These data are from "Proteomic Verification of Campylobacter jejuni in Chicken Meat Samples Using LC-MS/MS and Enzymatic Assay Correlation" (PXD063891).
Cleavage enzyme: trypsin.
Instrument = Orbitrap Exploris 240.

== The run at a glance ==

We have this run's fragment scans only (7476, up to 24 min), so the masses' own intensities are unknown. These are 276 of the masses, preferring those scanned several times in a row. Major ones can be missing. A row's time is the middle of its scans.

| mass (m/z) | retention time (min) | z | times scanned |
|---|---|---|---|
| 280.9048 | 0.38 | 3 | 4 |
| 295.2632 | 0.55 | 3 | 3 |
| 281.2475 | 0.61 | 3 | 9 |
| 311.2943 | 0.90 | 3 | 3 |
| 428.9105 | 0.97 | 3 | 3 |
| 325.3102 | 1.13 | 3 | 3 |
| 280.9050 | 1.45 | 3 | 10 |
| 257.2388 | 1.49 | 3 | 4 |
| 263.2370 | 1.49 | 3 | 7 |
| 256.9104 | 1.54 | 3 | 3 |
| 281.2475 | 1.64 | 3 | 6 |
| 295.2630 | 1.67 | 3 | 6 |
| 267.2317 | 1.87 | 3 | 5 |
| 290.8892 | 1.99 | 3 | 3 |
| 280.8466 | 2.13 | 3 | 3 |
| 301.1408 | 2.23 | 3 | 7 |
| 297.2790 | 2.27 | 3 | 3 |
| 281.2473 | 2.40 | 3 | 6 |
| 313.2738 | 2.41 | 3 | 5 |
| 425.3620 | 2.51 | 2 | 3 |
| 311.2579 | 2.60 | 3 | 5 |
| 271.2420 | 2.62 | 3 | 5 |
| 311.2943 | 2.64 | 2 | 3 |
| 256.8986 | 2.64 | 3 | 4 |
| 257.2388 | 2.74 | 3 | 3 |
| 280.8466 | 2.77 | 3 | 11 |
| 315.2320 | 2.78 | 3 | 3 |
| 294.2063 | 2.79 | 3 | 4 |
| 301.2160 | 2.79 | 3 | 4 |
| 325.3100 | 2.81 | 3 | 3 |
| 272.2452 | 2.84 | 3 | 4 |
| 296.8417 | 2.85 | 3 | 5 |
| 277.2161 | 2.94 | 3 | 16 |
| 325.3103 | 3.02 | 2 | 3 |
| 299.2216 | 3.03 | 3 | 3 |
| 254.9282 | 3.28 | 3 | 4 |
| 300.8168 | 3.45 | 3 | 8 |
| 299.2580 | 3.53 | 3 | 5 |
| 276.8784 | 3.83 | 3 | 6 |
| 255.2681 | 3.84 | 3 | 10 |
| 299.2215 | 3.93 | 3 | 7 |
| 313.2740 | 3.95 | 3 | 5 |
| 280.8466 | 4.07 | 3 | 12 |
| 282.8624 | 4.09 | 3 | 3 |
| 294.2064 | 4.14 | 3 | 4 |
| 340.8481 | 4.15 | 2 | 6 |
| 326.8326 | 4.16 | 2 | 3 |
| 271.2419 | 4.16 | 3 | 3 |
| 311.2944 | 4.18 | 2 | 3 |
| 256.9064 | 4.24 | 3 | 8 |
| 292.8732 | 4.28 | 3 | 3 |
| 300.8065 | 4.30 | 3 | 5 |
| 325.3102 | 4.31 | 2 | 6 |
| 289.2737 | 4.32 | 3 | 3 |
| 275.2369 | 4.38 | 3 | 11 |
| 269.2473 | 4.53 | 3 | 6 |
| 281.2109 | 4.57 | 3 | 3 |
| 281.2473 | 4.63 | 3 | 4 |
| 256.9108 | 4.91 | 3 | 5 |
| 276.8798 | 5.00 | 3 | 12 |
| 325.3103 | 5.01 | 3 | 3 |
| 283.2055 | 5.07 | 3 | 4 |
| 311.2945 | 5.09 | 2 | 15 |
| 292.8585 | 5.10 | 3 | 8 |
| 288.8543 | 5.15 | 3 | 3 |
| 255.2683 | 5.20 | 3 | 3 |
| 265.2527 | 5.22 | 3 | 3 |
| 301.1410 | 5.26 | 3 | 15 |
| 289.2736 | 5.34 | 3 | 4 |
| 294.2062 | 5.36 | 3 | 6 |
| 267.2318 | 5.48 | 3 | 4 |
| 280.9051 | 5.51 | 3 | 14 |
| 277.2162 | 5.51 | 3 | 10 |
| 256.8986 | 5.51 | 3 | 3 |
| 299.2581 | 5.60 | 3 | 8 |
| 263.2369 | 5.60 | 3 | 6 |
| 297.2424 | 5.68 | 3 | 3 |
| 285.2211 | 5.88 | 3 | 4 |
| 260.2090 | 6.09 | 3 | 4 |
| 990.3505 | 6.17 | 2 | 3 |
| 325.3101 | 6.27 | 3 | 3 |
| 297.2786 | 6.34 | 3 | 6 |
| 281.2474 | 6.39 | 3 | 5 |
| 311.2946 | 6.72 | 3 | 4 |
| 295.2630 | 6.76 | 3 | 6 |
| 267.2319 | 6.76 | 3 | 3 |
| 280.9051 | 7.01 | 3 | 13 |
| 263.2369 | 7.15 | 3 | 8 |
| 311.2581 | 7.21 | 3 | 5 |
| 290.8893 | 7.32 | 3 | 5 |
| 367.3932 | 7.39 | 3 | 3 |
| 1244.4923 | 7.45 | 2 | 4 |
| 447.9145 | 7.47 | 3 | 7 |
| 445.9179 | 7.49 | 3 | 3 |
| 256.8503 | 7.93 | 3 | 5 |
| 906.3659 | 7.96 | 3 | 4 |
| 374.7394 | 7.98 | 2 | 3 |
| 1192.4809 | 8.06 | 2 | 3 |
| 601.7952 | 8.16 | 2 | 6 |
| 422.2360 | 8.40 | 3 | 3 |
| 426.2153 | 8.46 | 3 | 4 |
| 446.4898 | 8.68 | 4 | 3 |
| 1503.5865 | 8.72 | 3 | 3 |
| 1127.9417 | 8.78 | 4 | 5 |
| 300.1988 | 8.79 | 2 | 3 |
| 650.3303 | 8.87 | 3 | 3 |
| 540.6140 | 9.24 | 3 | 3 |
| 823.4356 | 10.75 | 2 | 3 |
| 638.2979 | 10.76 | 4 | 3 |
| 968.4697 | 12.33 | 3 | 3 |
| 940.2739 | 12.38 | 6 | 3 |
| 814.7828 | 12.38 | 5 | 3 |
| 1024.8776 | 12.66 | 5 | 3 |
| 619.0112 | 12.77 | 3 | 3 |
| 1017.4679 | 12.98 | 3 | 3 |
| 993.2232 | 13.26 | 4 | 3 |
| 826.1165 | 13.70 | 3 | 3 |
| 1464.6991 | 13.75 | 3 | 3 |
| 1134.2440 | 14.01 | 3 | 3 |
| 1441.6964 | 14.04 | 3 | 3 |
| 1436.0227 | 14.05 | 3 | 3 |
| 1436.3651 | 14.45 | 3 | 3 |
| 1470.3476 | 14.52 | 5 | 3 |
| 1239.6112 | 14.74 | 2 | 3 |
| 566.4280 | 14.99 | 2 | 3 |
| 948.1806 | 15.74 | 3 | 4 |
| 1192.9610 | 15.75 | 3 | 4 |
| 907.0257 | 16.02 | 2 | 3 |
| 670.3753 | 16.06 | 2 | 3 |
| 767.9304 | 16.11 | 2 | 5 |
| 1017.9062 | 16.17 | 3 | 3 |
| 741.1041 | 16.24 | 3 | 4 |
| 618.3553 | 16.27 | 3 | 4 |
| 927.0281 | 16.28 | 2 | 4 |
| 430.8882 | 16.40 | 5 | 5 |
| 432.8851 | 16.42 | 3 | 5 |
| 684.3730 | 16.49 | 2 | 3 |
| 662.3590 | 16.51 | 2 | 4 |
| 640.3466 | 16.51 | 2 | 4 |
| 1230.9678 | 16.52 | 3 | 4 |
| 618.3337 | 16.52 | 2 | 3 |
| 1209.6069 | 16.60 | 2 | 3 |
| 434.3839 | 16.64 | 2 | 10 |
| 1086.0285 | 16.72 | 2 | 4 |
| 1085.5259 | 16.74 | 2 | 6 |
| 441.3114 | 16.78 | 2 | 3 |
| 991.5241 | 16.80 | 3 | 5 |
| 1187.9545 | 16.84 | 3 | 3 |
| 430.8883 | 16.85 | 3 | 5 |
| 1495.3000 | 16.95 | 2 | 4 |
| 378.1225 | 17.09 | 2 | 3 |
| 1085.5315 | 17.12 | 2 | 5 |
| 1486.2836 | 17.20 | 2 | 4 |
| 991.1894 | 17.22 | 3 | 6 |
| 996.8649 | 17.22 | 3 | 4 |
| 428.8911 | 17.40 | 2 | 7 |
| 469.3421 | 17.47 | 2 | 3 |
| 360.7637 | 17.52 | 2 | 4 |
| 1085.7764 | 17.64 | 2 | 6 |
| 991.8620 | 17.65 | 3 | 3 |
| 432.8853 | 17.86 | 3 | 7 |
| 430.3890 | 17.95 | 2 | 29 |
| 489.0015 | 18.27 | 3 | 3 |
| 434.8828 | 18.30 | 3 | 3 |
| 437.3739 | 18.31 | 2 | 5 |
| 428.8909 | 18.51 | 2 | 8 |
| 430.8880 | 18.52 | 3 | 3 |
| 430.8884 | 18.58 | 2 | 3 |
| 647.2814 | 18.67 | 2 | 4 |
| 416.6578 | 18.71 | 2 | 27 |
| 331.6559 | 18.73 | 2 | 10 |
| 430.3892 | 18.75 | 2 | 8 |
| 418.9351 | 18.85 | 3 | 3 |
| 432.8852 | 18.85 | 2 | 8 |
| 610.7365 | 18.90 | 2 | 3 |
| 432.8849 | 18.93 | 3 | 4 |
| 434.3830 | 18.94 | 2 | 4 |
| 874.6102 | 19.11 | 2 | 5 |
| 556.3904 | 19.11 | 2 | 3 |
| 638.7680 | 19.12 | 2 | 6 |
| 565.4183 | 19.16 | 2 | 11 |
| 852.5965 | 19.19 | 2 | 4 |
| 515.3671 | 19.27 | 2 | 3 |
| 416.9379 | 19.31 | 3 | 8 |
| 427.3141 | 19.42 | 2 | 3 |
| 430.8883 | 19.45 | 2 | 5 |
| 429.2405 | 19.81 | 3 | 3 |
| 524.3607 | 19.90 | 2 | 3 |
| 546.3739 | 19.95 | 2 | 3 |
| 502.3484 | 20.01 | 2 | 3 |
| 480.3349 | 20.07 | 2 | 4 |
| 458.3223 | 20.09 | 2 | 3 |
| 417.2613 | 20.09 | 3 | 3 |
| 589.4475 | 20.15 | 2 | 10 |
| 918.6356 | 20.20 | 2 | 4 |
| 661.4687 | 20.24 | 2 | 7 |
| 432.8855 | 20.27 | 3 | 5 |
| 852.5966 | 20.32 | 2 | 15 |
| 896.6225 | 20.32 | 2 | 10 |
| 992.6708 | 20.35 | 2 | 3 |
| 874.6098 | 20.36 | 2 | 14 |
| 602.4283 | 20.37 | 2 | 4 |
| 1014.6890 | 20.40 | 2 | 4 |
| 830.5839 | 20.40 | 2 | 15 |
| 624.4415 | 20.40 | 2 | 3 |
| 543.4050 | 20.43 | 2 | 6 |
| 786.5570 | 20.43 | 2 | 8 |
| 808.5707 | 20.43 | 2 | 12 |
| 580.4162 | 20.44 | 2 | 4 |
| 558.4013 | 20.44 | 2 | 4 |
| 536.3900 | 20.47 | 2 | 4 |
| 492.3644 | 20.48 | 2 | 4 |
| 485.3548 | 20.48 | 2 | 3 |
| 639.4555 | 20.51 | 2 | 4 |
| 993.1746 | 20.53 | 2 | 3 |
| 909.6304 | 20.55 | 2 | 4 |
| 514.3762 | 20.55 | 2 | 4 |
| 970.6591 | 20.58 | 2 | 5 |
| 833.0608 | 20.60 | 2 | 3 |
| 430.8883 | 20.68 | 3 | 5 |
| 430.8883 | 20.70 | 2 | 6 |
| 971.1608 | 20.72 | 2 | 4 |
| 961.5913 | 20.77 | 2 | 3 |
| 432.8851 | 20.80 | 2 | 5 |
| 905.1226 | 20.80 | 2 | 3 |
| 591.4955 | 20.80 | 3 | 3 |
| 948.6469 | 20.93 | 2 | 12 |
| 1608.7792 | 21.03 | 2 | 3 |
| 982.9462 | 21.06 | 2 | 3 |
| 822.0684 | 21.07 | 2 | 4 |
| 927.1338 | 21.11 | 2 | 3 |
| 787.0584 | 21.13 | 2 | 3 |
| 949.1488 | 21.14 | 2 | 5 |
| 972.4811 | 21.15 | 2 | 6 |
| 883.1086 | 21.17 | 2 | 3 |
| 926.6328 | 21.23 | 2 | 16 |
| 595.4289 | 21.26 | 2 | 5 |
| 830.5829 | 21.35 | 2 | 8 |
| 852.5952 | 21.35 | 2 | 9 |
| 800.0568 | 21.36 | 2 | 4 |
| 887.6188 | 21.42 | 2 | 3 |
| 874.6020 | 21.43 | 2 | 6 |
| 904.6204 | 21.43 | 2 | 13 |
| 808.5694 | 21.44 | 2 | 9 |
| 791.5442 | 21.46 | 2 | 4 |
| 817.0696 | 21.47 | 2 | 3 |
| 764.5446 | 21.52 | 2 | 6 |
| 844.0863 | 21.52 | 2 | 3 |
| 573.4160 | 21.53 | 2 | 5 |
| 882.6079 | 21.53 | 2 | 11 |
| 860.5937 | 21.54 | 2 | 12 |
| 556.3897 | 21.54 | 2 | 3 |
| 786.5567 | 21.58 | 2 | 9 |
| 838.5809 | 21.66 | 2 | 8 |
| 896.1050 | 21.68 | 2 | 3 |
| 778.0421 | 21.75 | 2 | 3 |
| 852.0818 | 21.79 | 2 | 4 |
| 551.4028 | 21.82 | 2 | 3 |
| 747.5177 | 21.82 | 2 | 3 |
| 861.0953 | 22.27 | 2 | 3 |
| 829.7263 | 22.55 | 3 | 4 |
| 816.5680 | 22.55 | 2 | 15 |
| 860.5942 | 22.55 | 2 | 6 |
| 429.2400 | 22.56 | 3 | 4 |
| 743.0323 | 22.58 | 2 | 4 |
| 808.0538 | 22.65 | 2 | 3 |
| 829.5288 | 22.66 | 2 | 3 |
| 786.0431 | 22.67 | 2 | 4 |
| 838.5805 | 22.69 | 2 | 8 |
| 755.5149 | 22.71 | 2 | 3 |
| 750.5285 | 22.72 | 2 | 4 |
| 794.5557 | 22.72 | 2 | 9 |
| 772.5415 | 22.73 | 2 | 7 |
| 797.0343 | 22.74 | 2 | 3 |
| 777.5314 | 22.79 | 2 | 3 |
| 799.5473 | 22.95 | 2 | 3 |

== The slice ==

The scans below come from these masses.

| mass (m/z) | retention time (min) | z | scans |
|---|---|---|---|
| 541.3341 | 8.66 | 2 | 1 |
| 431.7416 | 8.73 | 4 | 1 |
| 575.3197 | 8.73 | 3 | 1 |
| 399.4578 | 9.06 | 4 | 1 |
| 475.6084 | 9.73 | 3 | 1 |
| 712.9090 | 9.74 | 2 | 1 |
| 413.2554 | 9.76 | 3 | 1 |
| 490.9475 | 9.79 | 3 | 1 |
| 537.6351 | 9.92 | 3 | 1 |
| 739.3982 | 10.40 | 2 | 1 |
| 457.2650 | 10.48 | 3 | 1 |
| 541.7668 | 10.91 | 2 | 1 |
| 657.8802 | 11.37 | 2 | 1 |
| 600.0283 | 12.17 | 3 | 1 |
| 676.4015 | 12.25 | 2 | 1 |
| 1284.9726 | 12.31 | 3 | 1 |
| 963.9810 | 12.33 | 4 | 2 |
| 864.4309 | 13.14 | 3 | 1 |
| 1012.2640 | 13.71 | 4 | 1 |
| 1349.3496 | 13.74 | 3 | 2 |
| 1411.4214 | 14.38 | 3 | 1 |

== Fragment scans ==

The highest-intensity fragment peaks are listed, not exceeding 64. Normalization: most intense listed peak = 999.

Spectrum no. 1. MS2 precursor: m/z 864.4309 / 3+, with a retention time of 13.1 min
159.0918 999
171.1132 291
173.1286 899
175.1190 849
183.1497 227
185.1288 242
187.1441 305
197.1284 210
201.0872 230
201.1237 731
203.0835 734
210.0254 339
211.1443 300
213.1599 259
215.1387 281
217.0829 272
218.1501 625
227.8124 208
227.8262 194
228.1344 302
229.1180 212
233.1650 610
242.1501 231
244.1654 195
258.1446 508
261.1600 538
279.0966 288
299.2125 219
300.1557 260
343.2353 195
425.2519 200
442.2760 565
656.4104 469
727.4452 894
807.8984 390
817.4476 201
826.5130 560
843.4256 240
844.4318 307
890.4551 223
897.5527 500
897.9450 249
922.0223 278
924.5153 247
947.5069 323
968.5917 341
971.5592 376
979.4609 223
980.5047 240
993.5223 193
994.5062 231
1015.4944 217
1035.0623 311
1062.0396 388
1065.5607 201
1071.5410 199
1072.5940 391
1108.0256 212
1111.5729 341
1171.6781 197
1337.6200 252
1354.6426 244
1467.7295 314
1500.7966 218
Peptide call: INKMESEFWDDDLAAVATLPGLR
Certainty: 90%
Lower-ranked matches: none found
Peak identities: imm(W) 159.0918, y1 175.1190, b2 228.1344, int(AAV) 242.1501, int(DLA) 300.1557, y4-NH3 425.2519, y4 442.2760, y6 656.4104, y7 727.4452, y8 826.5130, y9 897.5527, y10 968.5917, b8 979.4609

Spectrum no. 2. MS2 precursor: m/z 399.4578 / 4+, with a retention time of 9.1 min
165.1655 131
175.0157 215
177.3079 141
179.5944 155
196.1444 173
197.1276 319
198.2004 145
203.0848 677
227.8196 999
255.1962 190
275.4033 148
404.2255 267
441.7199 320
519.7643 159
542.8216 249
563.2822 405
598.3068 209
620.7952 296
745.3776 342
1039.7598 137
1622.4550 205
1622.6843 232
Peptide call: QLLDSGVHFGHQTR
Certainty: 99%
Lower-ranked matches: none found
Peak identities: y3 404.2255, y7++ 441.7199, y9++ 519.7643, y10++ 563.2822, y5 598.3068, y11++ 620.7952, y6 745.3776

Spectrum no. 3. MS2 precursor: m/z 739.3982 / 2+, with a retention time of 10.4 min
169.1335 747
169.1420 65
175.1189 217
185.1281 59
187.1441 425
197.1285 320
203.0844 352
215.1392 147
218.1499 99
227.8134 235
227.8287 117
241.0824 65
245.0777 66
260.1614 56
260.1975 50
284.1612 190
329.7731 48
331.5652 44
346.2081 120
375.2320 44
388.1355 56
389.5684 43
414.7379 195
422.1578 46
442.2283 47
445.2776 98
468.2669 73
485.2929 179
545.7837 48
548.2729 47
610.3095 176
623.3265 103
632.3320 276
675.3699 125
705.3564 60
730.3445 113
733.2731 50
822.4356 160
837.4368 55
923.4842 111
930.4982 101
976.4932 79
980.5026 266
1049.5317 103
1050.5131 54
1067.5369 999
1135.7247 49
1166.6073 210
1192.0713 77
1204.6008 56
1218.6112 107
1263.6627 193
Peptide call: TLPVSGTFTEVQAK
Certainty: 99%
Lower-ranked matches: none found
Peak identities: a2 187.1441, b2-H2O 197.1285, b2 215.1392, y2 218.1499, int(PVS) 284.1612, y3 346.2081, int(PVSGT) 442.2283, y4 445.2776, y12-H2O++ 623.3265, y12++ 632.3320, y6 675.3699, y7 822.4356, y8 923.4842, y9 980.5026, y10-H2O 1049.5317, y10-NH3 1050.5131, y10 1067.5369, y11 1166.6073, y12 1263.6627

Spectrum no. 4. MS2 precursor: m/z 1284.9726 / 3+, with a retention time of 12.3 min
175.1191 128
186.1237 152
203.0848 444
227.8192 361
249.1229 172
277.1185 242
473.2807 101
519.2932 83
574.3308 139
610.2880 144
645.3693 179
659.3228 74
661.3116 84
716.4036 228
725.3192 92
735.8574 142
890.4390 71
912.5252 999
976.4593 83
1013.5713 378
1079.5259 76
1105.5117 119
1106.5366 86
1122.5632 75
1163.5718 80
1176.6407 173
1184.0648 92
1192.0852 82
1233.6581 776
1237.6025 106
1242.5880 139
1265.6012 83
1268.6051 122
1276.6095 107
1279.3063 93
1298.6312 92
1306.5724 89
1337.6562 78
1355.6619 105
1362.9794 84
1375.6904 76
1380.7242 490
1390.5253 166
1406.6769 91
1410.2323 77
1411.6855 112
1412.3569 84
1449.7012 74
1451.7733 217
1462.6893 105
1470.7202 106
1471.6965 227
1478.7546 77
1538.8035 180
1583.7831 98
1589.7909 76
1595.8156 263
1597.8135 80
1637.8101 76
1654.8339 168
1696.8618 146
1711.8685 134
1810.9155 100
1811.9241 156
Peptide call: EFVGKDTAWAHIDIAGPSFNTGSAFGYTPVAATGAAVR
Certainty: 99%
Lower-ranked matches: none found
Peak identities: y1 175.1191, int(GK) 186.1237, a2 249.1229, b2 277.1185, y5 473.2807, y6 574.3308, y7 645.3693, y8 716.4036, b13++ 735.8574, y10 912.5252, y11 1013.5713, b10 1105.5117, y12 1176.6407, y25++ 1192.0852, y13 1233.6581, b11 1242.5880, precursor-NH3+++ 1279.3063, b12-H2O 1337.6562, b12 1355.6619, y14 1380.7242, y29++ 1410.2323, b27-H2O++ 1411.6855, y15 1451.7733, b28-NH3++ 1462.6893, b13 1470.7202, y16 1538.8035, b14 1583.7831, y17 1595.8156, b15-NH3 1637.8101, b15 1654.8339, y18 1696.8618, b16 1711.8685, y19 1810.9155, y19 M+1 1811.9241

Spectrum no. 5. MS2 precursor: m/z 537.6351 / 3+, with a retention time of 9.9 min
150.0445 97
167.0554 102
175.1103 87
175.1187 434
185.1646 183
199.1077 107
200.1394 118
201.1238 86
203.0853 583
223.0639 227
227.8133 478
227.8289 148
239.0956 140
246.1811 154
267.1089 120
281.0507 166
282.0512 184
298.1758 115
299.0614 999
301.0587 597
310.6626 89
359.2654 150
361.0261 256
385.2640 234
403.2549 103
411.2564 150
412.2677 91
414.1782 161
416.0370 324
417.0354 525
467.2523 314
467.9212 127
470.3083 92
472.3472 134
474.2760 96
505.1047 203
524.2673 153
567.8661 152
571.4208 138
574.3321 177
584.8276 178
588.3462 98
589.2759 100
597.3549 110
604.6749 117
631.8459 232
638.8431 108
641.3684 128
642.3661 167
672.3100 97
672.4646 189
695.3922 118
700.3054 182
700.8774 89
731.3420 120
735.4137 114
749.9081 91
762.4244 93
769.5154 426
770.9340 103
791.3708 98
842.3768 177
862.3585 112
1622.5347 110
Peptide call: AAFEHTGQPTVILVK
Certainty: 90%
Lower-ranked matches: none found
Peak identities: y2 246.1811, y3 359.2654, y7++ 385.2640, y4 472.3472, y5 571.4208, y11-NH3++ 588.3462, y6 672.4646, y7 769.5154, b8 842.3768

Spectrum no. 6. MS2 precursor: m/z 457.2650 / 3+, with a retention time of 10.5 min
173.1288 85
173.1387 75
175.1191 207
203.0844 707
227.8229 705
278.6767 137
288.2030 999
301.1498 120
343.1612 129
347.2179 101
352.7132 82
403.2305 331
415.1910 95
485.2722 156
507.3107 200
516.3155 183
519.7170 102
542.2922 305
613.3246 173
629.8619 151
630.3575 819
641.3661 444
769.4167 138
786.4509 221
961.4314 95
Peptide call: GKDALVGVNIDLR
Certainty: 99%
Lower-ranked matches: none found
Peak identities: y1 175.1191, y2 288.2030, b3 301.1498, int(NID) 343.1612, y3 403.2305, b5 485.2722, y4 516.3155, y5-NH3 613.3246, y5 630.3575, b7 641.3661, y7-NH3 769.4167, y7 786.4509

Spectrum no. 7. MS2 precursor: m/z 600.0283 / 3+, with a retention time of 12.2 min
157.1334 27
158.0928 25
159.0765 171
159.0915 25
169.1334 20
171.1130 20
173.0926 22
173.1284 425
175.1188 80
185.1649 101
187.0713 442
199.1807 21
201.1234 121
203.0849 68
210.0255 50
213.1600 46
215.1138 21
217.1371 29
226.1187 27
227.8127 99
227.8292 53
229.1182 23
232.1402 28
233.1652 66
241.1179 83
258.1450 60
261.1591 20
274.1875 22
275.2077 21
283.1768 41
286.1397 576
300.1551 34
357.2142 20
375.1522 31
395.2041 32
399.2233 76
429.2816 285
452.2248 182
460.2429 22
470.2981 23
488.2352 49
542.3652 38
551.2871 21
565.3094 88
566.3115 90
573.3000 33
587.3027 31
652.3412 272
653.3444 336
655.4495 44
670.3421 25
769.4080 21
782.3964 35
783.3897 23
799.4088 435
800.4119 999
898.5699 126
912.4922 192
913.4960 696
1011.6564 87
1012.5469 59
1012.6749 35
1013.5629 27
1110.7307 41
Peptide call: SLSTADLVIGSVLIPGKK
Certainty: 99%
Lower-ranked matches: none found
Peak identities: a2 173.1284, b2 201.1234, y2 275.2077, y4 429.2816, b5 460.2429, y5 542.3652, y6 655.4495, b7-H2O 670.3421, b8-H2O 769.4080, y9 898.5699, y10 1011.6564, y11 1110.7307

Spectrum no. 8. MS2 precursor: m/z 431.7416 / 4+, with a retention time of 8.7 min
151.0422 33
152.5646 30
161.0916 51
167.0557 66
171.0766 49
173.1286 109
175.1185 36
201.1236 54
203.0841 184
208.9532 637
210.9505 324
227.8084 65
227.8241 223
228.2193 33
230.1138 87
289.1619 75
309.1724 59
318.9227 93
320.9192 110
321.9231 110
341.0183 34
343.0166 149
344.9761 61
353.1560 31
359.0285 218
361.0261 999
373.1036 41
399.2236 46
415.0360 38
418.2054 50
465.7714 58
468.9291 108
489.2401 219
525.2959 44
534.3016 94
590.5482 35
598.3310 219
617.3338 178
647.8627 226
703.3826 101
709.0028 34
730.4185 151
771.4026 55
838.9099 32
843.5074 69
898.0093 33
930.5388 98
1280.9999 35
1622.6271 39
Peptide call: LSTQVGAHSLLKAEGGR
Certainty: 99%
Lower-ranked matches: none found
Peak identities: a2 173.1286, y1 175.1185, b2 201.1236, y3 289.1619, y6++ 309.1724, int(GAHS) 353.1560, y12+++ 399.2236, y4 418.2054, y9++ 465.7714, y5 489.2401, y10-H2O++ 525.2959, y10++ 534.3016, y12++ 598.3310, y6 617.3338, y13++ 647.8627, y14-NH3++ 703.3826, y7 730.4185, y8 843.5074, y9 930.5388

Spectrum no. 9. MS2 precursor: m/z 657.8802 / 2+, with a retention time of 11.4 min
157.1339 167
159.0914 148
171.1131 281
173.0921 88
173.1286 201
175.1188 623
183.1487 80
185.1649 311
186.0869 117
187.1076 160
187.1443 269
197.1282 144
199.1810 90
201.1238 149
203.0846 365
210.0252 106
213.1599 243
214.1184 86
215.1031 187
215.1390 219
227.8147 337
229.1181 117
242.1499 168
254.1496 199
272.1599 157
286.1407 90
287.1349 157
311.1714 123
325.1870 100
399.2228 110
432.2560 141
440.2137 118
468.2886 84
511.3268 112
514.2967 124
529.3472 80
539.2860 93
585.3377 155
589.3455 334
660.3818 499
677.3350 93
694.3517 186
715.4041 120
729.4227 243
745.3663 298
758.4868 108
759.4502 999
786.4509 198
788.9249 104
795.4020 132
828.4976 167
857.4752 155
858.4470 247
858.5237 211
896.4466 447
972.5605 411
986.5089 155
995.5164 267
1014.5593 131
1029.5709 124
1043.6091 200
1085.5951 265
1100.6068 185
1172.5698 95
Peptide call: GITANVVAPGFIR
Certainty: 99%
Lower-ranked matches: none found
Peak identities: b2 171.1131, y1 175.1188, b3-H2O 254.1496, b3 272.1599, int(TAN) 287.1349, b4-H2O 325.1870, b5-NH3 440.2137, b6-NH3 539.2860, y5 589.3455, y6 660.3818, y7 759.4502, y8 858.5237, y9 972.5605
Further peaks fit a co-eluting peptide: TLATAAALAEAGVR [z=2] - b2 215.1390, y7 715.4041, y8 786.4509, y11 1029.5709, y12 1100.6068

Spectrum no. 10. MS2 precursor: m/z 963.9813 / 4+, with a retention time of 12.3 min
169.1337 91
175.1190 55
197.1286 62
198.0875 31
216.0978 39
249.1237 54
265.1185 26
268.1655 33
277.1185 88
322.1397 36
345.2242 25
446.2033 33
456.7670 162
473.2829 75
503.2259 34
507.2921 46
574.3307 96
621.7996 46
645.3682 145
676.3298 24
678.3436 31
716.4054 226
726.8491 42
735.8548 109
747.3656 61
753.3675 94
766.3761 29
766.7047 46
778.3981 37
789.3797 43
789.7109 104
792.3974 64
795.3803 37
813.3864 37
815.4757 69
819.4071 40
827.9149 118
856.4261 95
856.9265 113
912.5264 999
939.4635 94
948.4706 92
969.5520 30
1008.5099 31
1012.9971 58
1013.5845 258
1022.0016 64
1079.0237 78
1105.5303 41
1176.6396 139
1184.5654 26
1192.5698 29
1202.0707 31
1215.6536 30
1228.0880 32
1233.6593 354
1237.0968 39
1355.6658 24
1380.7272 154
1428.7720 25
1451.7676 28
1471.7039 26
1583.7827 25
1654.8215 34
The same neutral mass as scan 4, at another charge and at about the same time. The peaks in common include that scan's y6, y7, y8, y10, y12, y13, y14 and y15.
Peptide call: EFVGKDTAWAHIDIAGPSFNTGSAFGYTPVAATGAAVR
Certainty: 98%
Lower-ranked matches: none found
Peak identities: int(PV-CO) 169.1337, y1 175.1190, int(PV) 197.1286, int(NT-H2O) 198.0875, int(NT) 216.0978, a2 249.1237, int(YT) 265.1185, int(PVA) 268.1655, b2 277.1185, int(GYT) 322.1397, y3 345.2242, int(PSFN) 446.2033, y10++ 456.7670, y5 473.2829, y11++ 507.2921, y6 574.3307, b11++ 621.7996, y7 645.3682, b6 676.3298, b12++ 678.3436, y8 716.4054, b13-H2O++ 726.8491, b13++ 735.8548, b21+++ 753.3675, b14++ 792.3974, y9 815.4757, b15-NH3++ 819.4071, b15++ 827.9149, b16++ 856.4261, b16++ M+1 856.9265, y10 912.5264, b18-H2O++ 939.4635, b18++ 948.4706, b19-H2O++ 1012.9971, b19++ 1022.0016, b20++ 1079.0237, b10 1105.5303, y12 1176.6396, b23-H2O++ 1192.5698, y13-H2O 1215.6536, b24-H2O++ 1228.0880, y13 1233.6593, b24++ 1237.0968, b12 1355.6658, y14 1380.7272, y15 1451.7676, b14 1583.7827, b15 1654.8215

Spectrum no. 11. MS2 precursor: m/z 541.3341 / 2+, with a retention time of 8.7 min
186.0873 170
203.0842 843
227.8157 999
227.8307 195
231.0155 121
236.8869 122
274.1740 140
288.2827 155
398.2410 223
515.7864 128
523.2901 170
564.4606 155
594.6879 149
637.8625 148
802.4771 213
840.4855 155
Peptide call: KIVTEIPGPK
Certainty: 60%
Lower-ranked matches: none found
Peak identities: y4 398.2410, y8 840.4855

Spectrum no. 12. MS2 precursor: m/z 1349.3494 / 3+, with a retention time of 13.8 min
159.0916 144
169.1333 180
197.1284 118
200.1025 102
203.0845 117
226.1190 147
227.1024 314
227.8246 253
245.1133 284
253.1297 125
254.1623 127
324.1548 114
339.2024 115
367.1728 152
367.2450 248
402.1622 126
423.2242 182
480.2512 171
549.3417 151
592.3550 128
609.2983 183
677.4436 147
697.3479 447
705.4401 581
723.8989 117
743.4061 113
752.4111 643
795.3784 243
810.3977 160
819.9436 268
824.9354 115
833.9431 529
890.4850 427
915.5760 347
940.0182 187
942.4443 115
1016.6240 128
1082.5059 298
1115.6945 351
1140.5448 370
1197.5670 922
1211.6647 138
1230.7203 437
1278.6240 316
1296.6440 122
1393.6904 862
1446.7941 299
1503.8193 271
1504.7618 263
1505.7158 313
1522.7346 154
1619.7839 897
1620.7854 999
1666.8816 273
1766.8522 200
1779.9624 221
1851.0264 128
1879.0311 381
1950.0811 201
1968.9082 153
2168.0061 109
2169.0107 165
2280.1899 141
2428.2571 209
Peptide call: RPLPQLPITVDSEGYLVAQSDFPEPVGPTFWEINHP
Certainty: 99%
Lower-ranked matches: none found
Peak identities: imm(W) 159.0916, int(PV-CO) 169.1333, int(PV) 197.1284, int(AQ) 200.1025, int(PQ) 226.1190, int(PE) 227.1024, y2 253.1297, b2 254.1623, int(PEP) 324.1548, int(LPQ) 339.2024, y3 367.1728, b3 367.2450, int(AQSD) 402.1622, int(PEPV) 423.2242, y4 480.2512, b10-H2O++ 549.3417, b5 592.3550, y5 609.2983, a6 677.4436, y12++ 697.3479, b6 705.4401, b13++ 723.8989, b14-H2O++ 743.4061, b14++ 752.4111, y6 795.3784, y14++ 810.3977, b15-H2O++ 824.9354, b15++ 833.9431, b16++ 890.4850, b8 915.5760, b17++ 940.0182, y7 942.4443, b9 1016.6240, b10 1115.6945, y9 1140.5448, y10 1197.5670, b11 1230.7203, y11-H2O 1278.6240, y11 1296.6440, y12 1393.6904, b13 1446.7941, b14 1503.8193, y13-NH3 1505.7158, y13 1522.7346, y14 1619.7839, y14 M+1 1620.7854, b15 1666.8816, y15 1766.8522, b16 1779.9624, a17 1851.0264, b17 1879.0311, b18 1950.0811, y17 1968.9082, y19 2168.0061, y19 M+1 2169.0107, b21 2280.1899

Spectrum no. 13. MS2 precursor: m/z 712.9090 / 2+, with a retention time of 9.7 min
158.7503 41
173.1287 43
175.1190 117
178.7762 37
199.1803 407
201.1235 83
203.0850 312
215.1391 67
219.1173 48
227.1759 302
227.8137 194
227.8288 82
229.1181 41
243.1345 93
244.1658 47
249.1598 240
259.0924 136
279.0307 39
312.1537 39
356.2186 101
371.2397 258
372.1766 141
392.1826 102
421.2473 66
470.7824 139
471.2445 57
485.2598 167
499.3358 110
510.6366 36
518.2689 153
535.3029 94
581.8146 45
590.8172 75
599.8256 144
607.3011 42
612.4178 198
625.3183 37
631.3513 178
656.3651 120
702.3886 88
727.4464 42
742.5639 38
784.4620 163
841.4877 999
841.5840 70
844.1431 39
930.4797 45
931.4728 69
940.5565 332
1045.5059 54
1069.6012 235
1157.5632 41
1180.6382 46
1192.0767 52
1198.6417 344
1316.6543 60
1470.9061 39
Peptide call: LLEEVGGDIKPVR
Certainty: 99%
Lower-ranked matches: none found
Peak identities: y1 175.1190, a2 199.1803, int(EV-CO) 201.1235, int(LE-CO) 215.1391, b2 227.1759, int(EV) 229.1181, int(LE) 243.1345, int(EE) 259.0924, b3 356.2186, y3 371.2397, int(LEE) 372.1766, y8++ 421.2473, y9++ 470.7824, int(LEEV) 471.2445, b4 485.2598, y4 499.3358, y10++ 535.3029, y11-H2O++ 590.8172, y11++ 599.8256, y5 612.4178, y12++ 656.3651, y6 727.4464, y7 784.4620, y8 841.4877, y9 940.5565, y10 1069.6012, y11-H2O 1180.6382, y11 1198.6417

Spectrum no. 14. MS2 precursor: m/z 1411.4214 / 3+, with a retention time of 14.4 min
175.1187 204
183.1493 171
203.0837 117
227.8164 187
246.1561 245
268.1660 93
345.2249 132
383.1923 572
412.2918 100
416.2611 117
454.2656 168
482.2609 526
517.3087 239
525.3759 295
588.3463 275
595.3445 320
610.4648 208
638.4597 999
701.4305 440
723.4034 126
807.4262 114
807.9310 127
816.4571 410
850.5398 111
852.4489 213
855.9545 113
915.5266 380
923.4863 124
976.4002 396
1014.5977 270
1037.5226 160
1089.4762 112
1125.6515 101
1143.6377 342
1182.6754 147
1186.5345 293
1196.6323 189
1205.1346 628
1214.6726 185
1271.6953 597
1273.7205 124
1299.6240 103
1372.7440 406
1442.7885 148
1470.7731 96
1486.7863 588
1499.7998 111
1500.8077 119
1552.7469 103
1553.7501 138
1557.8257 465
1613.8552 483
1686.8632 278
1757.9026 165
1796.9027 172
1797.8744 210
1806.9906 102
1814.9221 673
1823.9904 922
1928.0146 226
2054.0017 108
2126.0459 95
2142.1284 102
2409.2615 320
Peptide call: unassigned

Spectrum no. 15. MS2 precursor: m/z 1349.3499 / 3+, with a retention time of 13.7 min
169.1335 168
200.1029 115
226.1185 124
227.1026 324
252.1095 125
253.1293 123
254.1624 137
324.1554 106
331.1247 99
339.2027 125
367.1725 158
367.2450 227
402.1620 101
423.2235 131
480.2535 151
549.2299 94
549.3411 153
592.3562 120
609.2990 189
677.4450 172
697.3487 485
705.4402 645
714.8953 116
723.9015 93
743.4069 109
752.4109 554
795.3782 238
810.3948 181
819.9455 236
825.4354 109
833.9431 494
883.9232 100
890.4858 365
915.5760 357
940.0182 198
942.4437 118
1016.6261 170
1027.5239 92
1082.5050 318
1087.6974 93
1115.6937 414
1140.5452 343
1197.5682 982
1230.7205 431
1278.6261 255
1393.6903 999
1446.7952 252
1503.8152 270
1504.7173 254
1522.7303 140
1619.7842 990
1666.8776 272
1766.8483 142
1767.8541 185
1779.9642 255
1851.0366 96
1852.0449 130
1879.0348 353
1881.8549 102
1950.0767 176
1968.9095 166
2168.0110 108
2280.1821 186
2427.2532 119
The same precursor as scan 12 and at about the same time. Recurring here: that scan's y12, y12++, y13, y14, y14++, y15, y17 and y19.
Peptide call: RPLPQLPITVDSEGYLVAQSDFPEPVGPTFWEINHP
Certainty: 99%
Lower-ranked matches: none found
Peak identities: int(AQ) 200.1029, int(PQ) 226.1185, int(PE) 227.1026, int(NH) 252.1095, y2 253.1293, b2 254.1624, int(PEP) 324.1554, int(QSD) 331.1247, int(LPQ) 339.2027, y3 367.1725, b3 367.2450, int(AQSD) 402.1620, int(PEPV) 423.2235, y4 480.2535, b10-H2O++ 549.3411, b5 592.3562, y5 609.2990, a6 677.4450, y12++ 697.3487, b6 705.4402, b13-H2O++ 714.8953, b13++ 723.9015, b14-H2O++ 743.4069, b14++ 752.4109, y6 795.3782, y14++ 810.3948, b15-NH3++ 825.4354, b15++ 833.9431, y15++ 883.9232, b16++ 890.4858, b8 915.5760, b17++ 940.0182, y7 942.4437, b9 1016.6261, a10 1087.6974, b10 1115.6937, y9 1140.5452, y10 1197.5682, b11 1230.7205, y11-H2O 1278.6261, y12 1393.6903, b13 1446.7952, b14 1503.8152, y13-H2O 1504.7173, y13 1522.7303, y14 1619.7842, b15 1666.8776, y15 1766.8483, y15 M+1 1767.8541, b16 1779.9642, a17 1851.0366, a17 M+1 1852.0449, b17 1879.0348, b18 1950.0767, y17 1968.9095, y19 2168.0110, b21 2280.1821, b22 2427.2532

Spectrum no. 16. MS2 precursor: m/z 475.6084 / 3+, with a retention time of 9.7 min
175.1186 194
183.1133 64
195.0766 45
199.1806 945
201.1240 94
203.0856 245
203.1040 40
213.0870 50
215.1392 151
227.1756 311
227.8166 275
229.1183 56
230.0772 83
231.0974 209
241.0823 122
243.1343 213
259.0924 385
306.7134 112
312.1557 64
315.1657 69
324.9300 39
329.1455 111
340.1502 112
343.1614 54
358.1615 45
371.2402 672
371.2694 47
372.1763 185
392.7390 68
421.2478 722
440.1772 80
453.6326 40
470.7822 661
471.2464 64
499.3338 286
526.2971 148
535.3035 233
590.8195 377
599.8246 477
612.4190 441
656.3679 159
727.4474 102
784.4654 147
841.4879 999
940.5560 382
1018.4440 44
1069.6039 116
The same neutral mass as scan 13, at another charge and at about the same time. Recurring here: scan 13's y8, y8++, y9, y9++, y10, y10++, y11++ and y12++.
Peptide call: LLEEVGGDIKPVR
Certainty: 99%
Lower-ranked matches: none found
Peak identities: y1 175.1186, a2 199.1806, int(EV-CO) 201.1240, int(LE-CO) 215.1392, b2 227.1756, int(EV) 229.1183, int(GGD) 230.0772, int(EE-CO) 231.0974, int(EE-H2O) 241.0823, int(LE) 243.1343, int(EE) 259.0924, y5++ 306.7134, int(VGGD) 329.1455, int(EEV-H2O) 340.1502, int(EVGG) 343.1614, int(EEV) 358.1615, y3 371.2402, int(LEE) 372.1763, y7++ 392.7390, y8++ 421.2478, y9++ 470.7822, int(LEEV) 471.2464, y4 499.3338, y10-H2O++ 526.2971, y10++ 535.3035, y11-H2O++ 590.8195, y11++ 599.8246, y5 612.4190, y12++ 656.3679, y6 727.4474, y7 784.4654, y8 841.4879, y9 940.5560, y10 1069.6039

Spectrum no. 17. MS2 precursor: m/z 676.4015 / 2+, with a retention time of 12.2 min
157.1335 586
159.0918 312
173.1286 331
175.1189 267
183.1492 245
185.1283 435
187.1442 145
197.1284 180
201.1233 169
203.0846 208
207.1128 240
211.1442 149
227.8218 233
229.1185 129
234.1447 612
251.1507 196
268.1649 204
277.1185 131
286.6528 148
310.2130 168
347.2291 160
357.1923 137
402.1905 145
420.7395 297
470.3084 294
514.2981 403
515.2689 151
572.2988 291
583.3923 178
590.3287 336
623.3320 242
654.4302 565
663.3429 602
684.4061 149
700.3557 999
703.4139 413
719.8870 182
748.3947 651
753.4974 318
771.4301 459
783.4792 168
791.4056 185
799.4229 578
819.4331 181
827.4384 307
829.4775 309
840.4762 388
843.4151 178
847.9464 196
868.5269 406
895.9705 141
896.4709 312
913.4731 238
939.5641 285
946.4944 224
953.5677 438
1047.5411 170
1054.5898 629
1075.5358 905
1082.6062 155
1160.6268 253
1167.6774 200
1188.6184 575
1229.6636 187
Peptide call: ALLDADVALPVVR
Certainty: 99%
Lower-ranked matches: none found
Peak identities: a2 157.1335, y1 175.1189, b2 185.1283, int(LPV) 310.2130, y4 470.3084, y5 583.3923, y6 654.4302, y7 753.4974, y8 868.5269, y9 939.5641, y10 1054.5898, y11 1167.6774

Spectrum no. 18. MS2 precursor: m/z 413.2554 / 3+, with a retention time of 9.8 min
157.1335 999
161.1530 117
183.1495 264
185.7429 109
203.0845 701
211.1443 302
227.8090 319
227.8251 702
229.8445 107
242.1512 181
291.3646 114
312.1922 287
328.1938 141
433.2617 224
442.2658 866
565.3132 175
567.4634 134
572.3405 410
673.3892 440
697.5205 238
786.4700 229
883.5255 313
Peptide call: ALGLPLTPKAEK
Certainty: 90%
Lower-ranked matches: none found
Peak identities: a2 157.1335, int(LP-CO) 183.1495, int(LP) 211.1443, b3 242.1512, int(PLT) 312.1922, y6-H2O++ 328.1938, y8-H2O++ 433.2617, y8++ 442.2658, y5 572.3405, y6 673.3892, y7 786.4700, y8 883.5255

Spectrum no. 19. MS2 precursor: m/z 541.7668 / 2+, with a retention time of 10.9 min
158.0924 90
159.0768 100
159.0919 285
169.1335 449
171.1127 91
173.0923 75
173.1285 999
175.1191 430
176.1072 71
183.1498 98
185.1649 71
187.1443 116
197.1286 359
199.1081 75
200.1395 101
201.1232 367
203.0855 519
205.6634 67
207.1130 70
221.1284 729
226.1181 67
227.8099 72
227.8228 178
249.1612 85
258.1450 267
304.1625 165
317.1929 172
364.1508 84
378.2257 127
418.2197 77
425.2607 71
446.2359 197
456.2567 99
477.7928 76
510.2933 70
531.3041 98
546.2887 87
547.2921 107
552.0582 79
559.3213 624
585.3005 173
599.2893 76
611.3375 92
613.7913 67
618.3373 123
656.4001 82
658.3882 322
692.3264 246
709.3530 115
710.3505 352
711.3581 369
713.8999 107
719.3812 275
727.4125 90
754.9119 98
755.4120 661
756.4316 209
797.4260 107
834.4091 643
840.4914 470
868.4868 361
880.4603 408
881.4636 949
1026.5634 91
Peptide call: TFDTSIGWR
Certainty: 99%
Lower-ranked matches: none found
Peak identities: y1-NH3 158.0924, imm(W) 159.0919, y1 175.1191, a2 221.1284, b3 364.1508, y3 418.2197, y4 531.3041, y5 618.3373, y6 719.3812, y7 834.4091

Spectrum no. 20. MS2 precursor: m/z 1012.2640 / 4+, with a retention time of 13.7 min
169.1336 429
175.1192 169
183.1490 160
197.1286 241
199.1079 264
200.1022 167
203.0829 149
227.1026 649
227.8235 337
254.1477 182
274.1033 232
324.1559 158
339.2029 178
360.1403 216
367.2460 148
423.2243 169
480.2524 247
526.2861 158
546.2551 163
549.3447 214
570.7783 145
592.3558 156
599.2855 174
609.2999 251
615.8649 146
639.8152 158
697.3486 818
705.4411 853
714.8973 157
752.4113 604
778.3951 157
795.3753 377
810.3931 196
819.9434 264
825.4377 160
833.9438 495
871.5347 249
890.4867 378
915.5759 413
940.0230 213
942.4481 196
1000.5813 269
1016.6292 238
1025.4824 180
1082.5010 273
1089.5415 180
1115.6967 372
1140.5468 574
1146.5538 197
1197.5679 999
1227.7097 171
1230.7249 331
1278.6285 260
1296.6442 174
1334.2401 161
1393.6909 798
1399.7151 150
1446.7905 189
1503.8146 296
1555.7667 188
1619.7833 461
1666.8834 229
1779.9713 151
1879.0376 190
Same neutral mass as scan 12, at another charge and at about the same time. Shared peaks include that scan's y7, y9, y10, y11, y12, y12++, y14 and y14++.
Peptide call: RPLPQLPITVDSEGYLVAQSDFPEPVGPTFWEINHP
Certainty: 99%
Lower-ranked matches: none found
Peak identities: int(PV-CO) 169.1336, b3-H2O++ 175.1192, int(PV) 197.1286, int(PT) 199.1079, int(AQ) 200.1022, int(PE) 227.1026, int(PVG) 254.1477, int(PEP) 324.1559, int(LPQ) 339.2029, b3 367.2460, int(PEPV) 423.2243, y4 480.2524, int(PITVD) 526.2861, b10-H2O++ 549.3447, y9++ 570.7783, b5 592.3558, y10++ 599.2855, y5 609.2999, b11++ 615.8649, y11-H2O++ 639.8152, y12++ 697.3486, b6 705.4411, b13-H2O++ 714.8973, b14++ 752.4113, y6 795.3753, y14++ 810.3931, b15-NH3++ 825.4377, b15++ 833.9438, b16++ 890.4867, b8 915.5759, b17++ 940.0230, y7 942.4481, b9 1016.6292, y8-H2O 1025.4824, b10 1115.6967, y9 1140.5468, y10 1197.5679, b11 1230.7249, y11-H2O 1278.6285, y11 1296.6442, y12 1393.6909, b13 1446.7905, b14 1503.8146, y14 1619.7833, b15 1666.8834, b16 1779.9713, b17 1879.0376
Further peaks fit a co-eluting peptide: SADMDPFQVAAAGGHKDVLPAVPGYLDVNLEGLQATLLR [z=4] - b3 274.1033, y8 871.5347, y9 1000.5813, y11 1227.7097

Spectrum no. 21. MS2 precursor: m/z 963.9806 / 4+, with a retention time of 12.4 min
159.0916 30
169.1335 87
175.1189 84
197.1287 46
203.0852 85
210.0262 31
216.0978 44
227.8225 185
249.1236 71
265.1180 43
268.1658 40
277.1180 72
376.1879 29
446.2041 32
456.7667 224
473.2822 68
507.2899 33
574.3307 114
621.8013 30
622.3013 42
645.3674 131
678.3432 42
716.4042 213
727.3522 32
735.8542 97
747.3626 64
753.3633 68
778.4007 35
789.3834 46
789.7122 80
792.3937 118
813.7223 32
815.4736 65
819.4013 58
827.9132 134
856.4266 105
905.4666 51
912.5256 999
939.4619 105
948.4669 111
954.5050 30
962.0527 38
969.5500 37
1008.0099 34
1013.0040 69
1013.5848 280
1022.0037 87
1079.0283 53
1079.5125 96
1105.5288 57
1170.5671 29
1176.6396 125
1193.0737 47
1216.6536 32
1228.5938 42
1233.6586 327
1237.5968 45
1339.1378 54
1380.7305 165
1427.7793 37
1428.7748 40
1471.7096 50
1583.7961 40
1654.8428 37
Same neutral mass as scan 4, at another charge and at about the same time. Recurring here: that scan's y5, y6, y7, y8, y10, y12, y13 and y14.
Peptide call: EFVGKDTAWAHIDIAGPSFNTGSAFGYTPVAATGAAVR
Certainty: 98%
Lower-ranked matches: none found
Peak identities: imm(W) 159.0916, int(PV-CO) 169.1335, y1 175.1189, int(PV) 197.1287, int(NT) 216.0978, a2 249.1236, int(YT) 265.1180, int(PVA) 268.1658, b2 277.1180, b3 376.1879, int(PSFN) 446.2041, y10++ 456.7667, y5 473.2822, y11++ 507.2899, y6 574.3307, b11++ 621.8013, b11++ M+1 622.3013, y7 645.3674, b12++ 678.3432, y8 716.4042, b13++ 735.8542, b21+++ 753.3633, b14++ 792.3937, y9 815.4736, b15-NH3++ 819.4013, b15++ 827.9132, b16++ 856.4266, y10 912.5256, b18-H2O++ 939.4619, b18++ 948.4669, b19-H2O++ 1013.0040, b19++ 1022.0037, b20++ 1079.0283, b10 1105.5288, y12 1176.6396, y13 1233.6586, b26++ 1339.1378, y14 1380.7305, b14 1583.7961

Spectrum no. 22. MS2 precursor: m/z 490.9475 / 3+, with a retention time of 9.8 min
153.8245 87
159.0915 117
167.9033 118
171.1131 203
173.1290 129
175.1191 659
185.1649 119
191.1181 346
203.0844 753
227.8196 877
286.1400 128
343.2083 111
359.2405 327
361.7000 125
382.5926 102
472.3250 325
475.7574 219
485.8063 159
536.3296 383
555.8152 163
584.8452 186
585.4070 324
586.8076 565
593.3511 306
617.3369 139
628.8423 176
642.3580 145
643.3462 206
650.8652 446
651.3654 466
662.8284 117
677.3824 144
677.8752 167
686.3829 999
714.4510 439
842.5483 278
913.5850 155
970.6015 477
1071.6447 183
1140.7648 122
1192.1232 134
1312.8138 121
Peptide call: VADNTGAKEILAIR
Certainty: 99%
Lower-ranked matches: none found
Peak identities: b2 171.1131, y1 175.1191, b3 286.1400, y3 359.2405, y4 472.3250, y9++ 485.8063, y10++ 536.3296, y5 585.4070, y11++ 593.3511, y12-NH3++ 642.3580, y12++ 650.8652, y12++ M+1 651.3654, y13-H2O++ 677.3824, y13-NH3++ 677.8752, y13++ 686.3829, y6 714.4510, y7 842.5483, y8 913.5850, y9 970.6015, y10 1071.6447

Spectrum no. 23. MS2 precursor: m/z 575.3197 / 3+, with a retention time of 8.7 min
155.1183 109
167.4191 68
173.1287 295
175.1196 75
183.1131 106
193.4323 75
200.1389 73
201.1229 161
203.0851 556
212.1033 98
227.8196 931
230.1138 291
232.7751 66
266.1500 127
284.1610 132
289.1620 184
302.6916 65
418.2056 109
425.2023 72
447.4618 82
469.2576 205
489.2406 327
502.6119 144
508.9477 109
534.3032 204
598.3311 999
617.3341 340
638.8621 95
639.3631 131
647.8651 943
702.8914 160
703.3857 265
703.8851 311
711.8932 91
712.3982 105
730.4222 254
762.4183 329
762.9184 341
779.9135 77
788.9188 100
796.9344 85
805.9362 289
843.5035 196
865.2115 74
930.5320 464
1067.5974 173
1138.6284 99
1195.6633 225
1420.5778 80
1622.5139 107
Same neutral mass as scan 8, at another charge and at about the same time. Recurring here: scan 8's y5, y6, y7, y8, y9, y10++, y12++ and y13++.
Peptide call: LSTQVGAHSLLKAEGGR
Certainty: 99%
Lower-ranked matches: none found
Peak identities: a2 173.1287, y1 175.1196, b2-H2O 183.1131, int(KA) 200.1389, b2 201.1229, int(TQ-H2O) 212.1033, int(TQ) 230.1138, b3-H2O 284.1610, y3 289.1620, y4 418.2056, y5 489.2406, y10++ 534.3032, y12++ 598.3311, y6 617.3341, y13-H2O++ 638.8621, y13-H2O++ M+1 639.3631, y13++ 647.8651, y14-H2O++ 702.8914, y14-NH3++ 703.3857, y14-NH3++ M+1 703.8851, y14++ 711.8932, y14++ M+1 712.3982, y7 730.4222, y15++ 762.4183, y15++ M+1 762.9184, y16-H2O++ 796.9344, y16++ 805.9362, y8 843.5035, y9 930.5320, y10 1067.5974, y11 1138.6284, y12 1195.6633

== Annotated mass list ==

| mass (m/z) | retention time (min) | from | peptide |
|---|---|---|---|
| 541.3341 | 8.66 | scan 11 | KIVTEIPGPK (uncertain) |
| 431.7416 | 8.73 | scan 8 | LSTQVGAHSLLKAEGGR |
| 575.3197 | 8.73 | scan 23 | LSTQVGAHSLLKAEGGR |
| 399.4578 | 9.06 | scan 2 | QLLDSGVHFGHQTR |
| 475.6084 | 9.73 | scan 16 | LLEEVGGDIKPVR |
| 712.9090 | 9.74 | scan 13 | LLEEVGGDIKPVR |
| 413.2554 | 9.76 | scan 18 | ALGLPLTPKAEK |
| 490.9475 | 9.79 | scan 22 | VADNTGAKEILAIR |
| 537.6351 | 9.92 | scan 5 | AAFEHTGQPTVILVK |
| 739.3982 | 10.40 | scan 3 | TLPVSGTFTEVQAK |
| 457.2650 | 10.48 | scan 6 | GKDALVGVNIDLR |
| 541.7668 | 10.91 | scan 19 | TFDTSIGWR |
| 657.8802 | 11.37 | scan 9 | GITANVVAPGFIR |
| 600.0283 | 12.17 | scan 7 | SLSTADLVIGSVLIPGKK |
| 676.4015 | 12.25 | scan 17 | ALLDADVALPVVR |
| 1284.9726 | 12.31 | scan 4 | EFVGKDTAWAHIDIAGPSFNTGSAFGYTPVAATGAAVR |
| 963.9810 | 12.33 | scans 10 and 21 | EFVGKDTAWAHIDIAGPSFNTGSAFGYTPVAATGAAVR |
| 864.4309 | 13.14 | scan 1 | INKMESEFWDDDLAAVATLPGLR |
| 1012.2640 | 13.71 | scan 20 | RPLPQLPITVDSEGYLVAQSDFPEPVGPTFWEINHP |
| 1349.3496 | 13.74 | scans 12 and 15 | RPLPQLPITVDSEGYLVAQSDFPEPVGPTFWEINHP |
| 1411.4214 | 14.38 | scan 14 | unknown |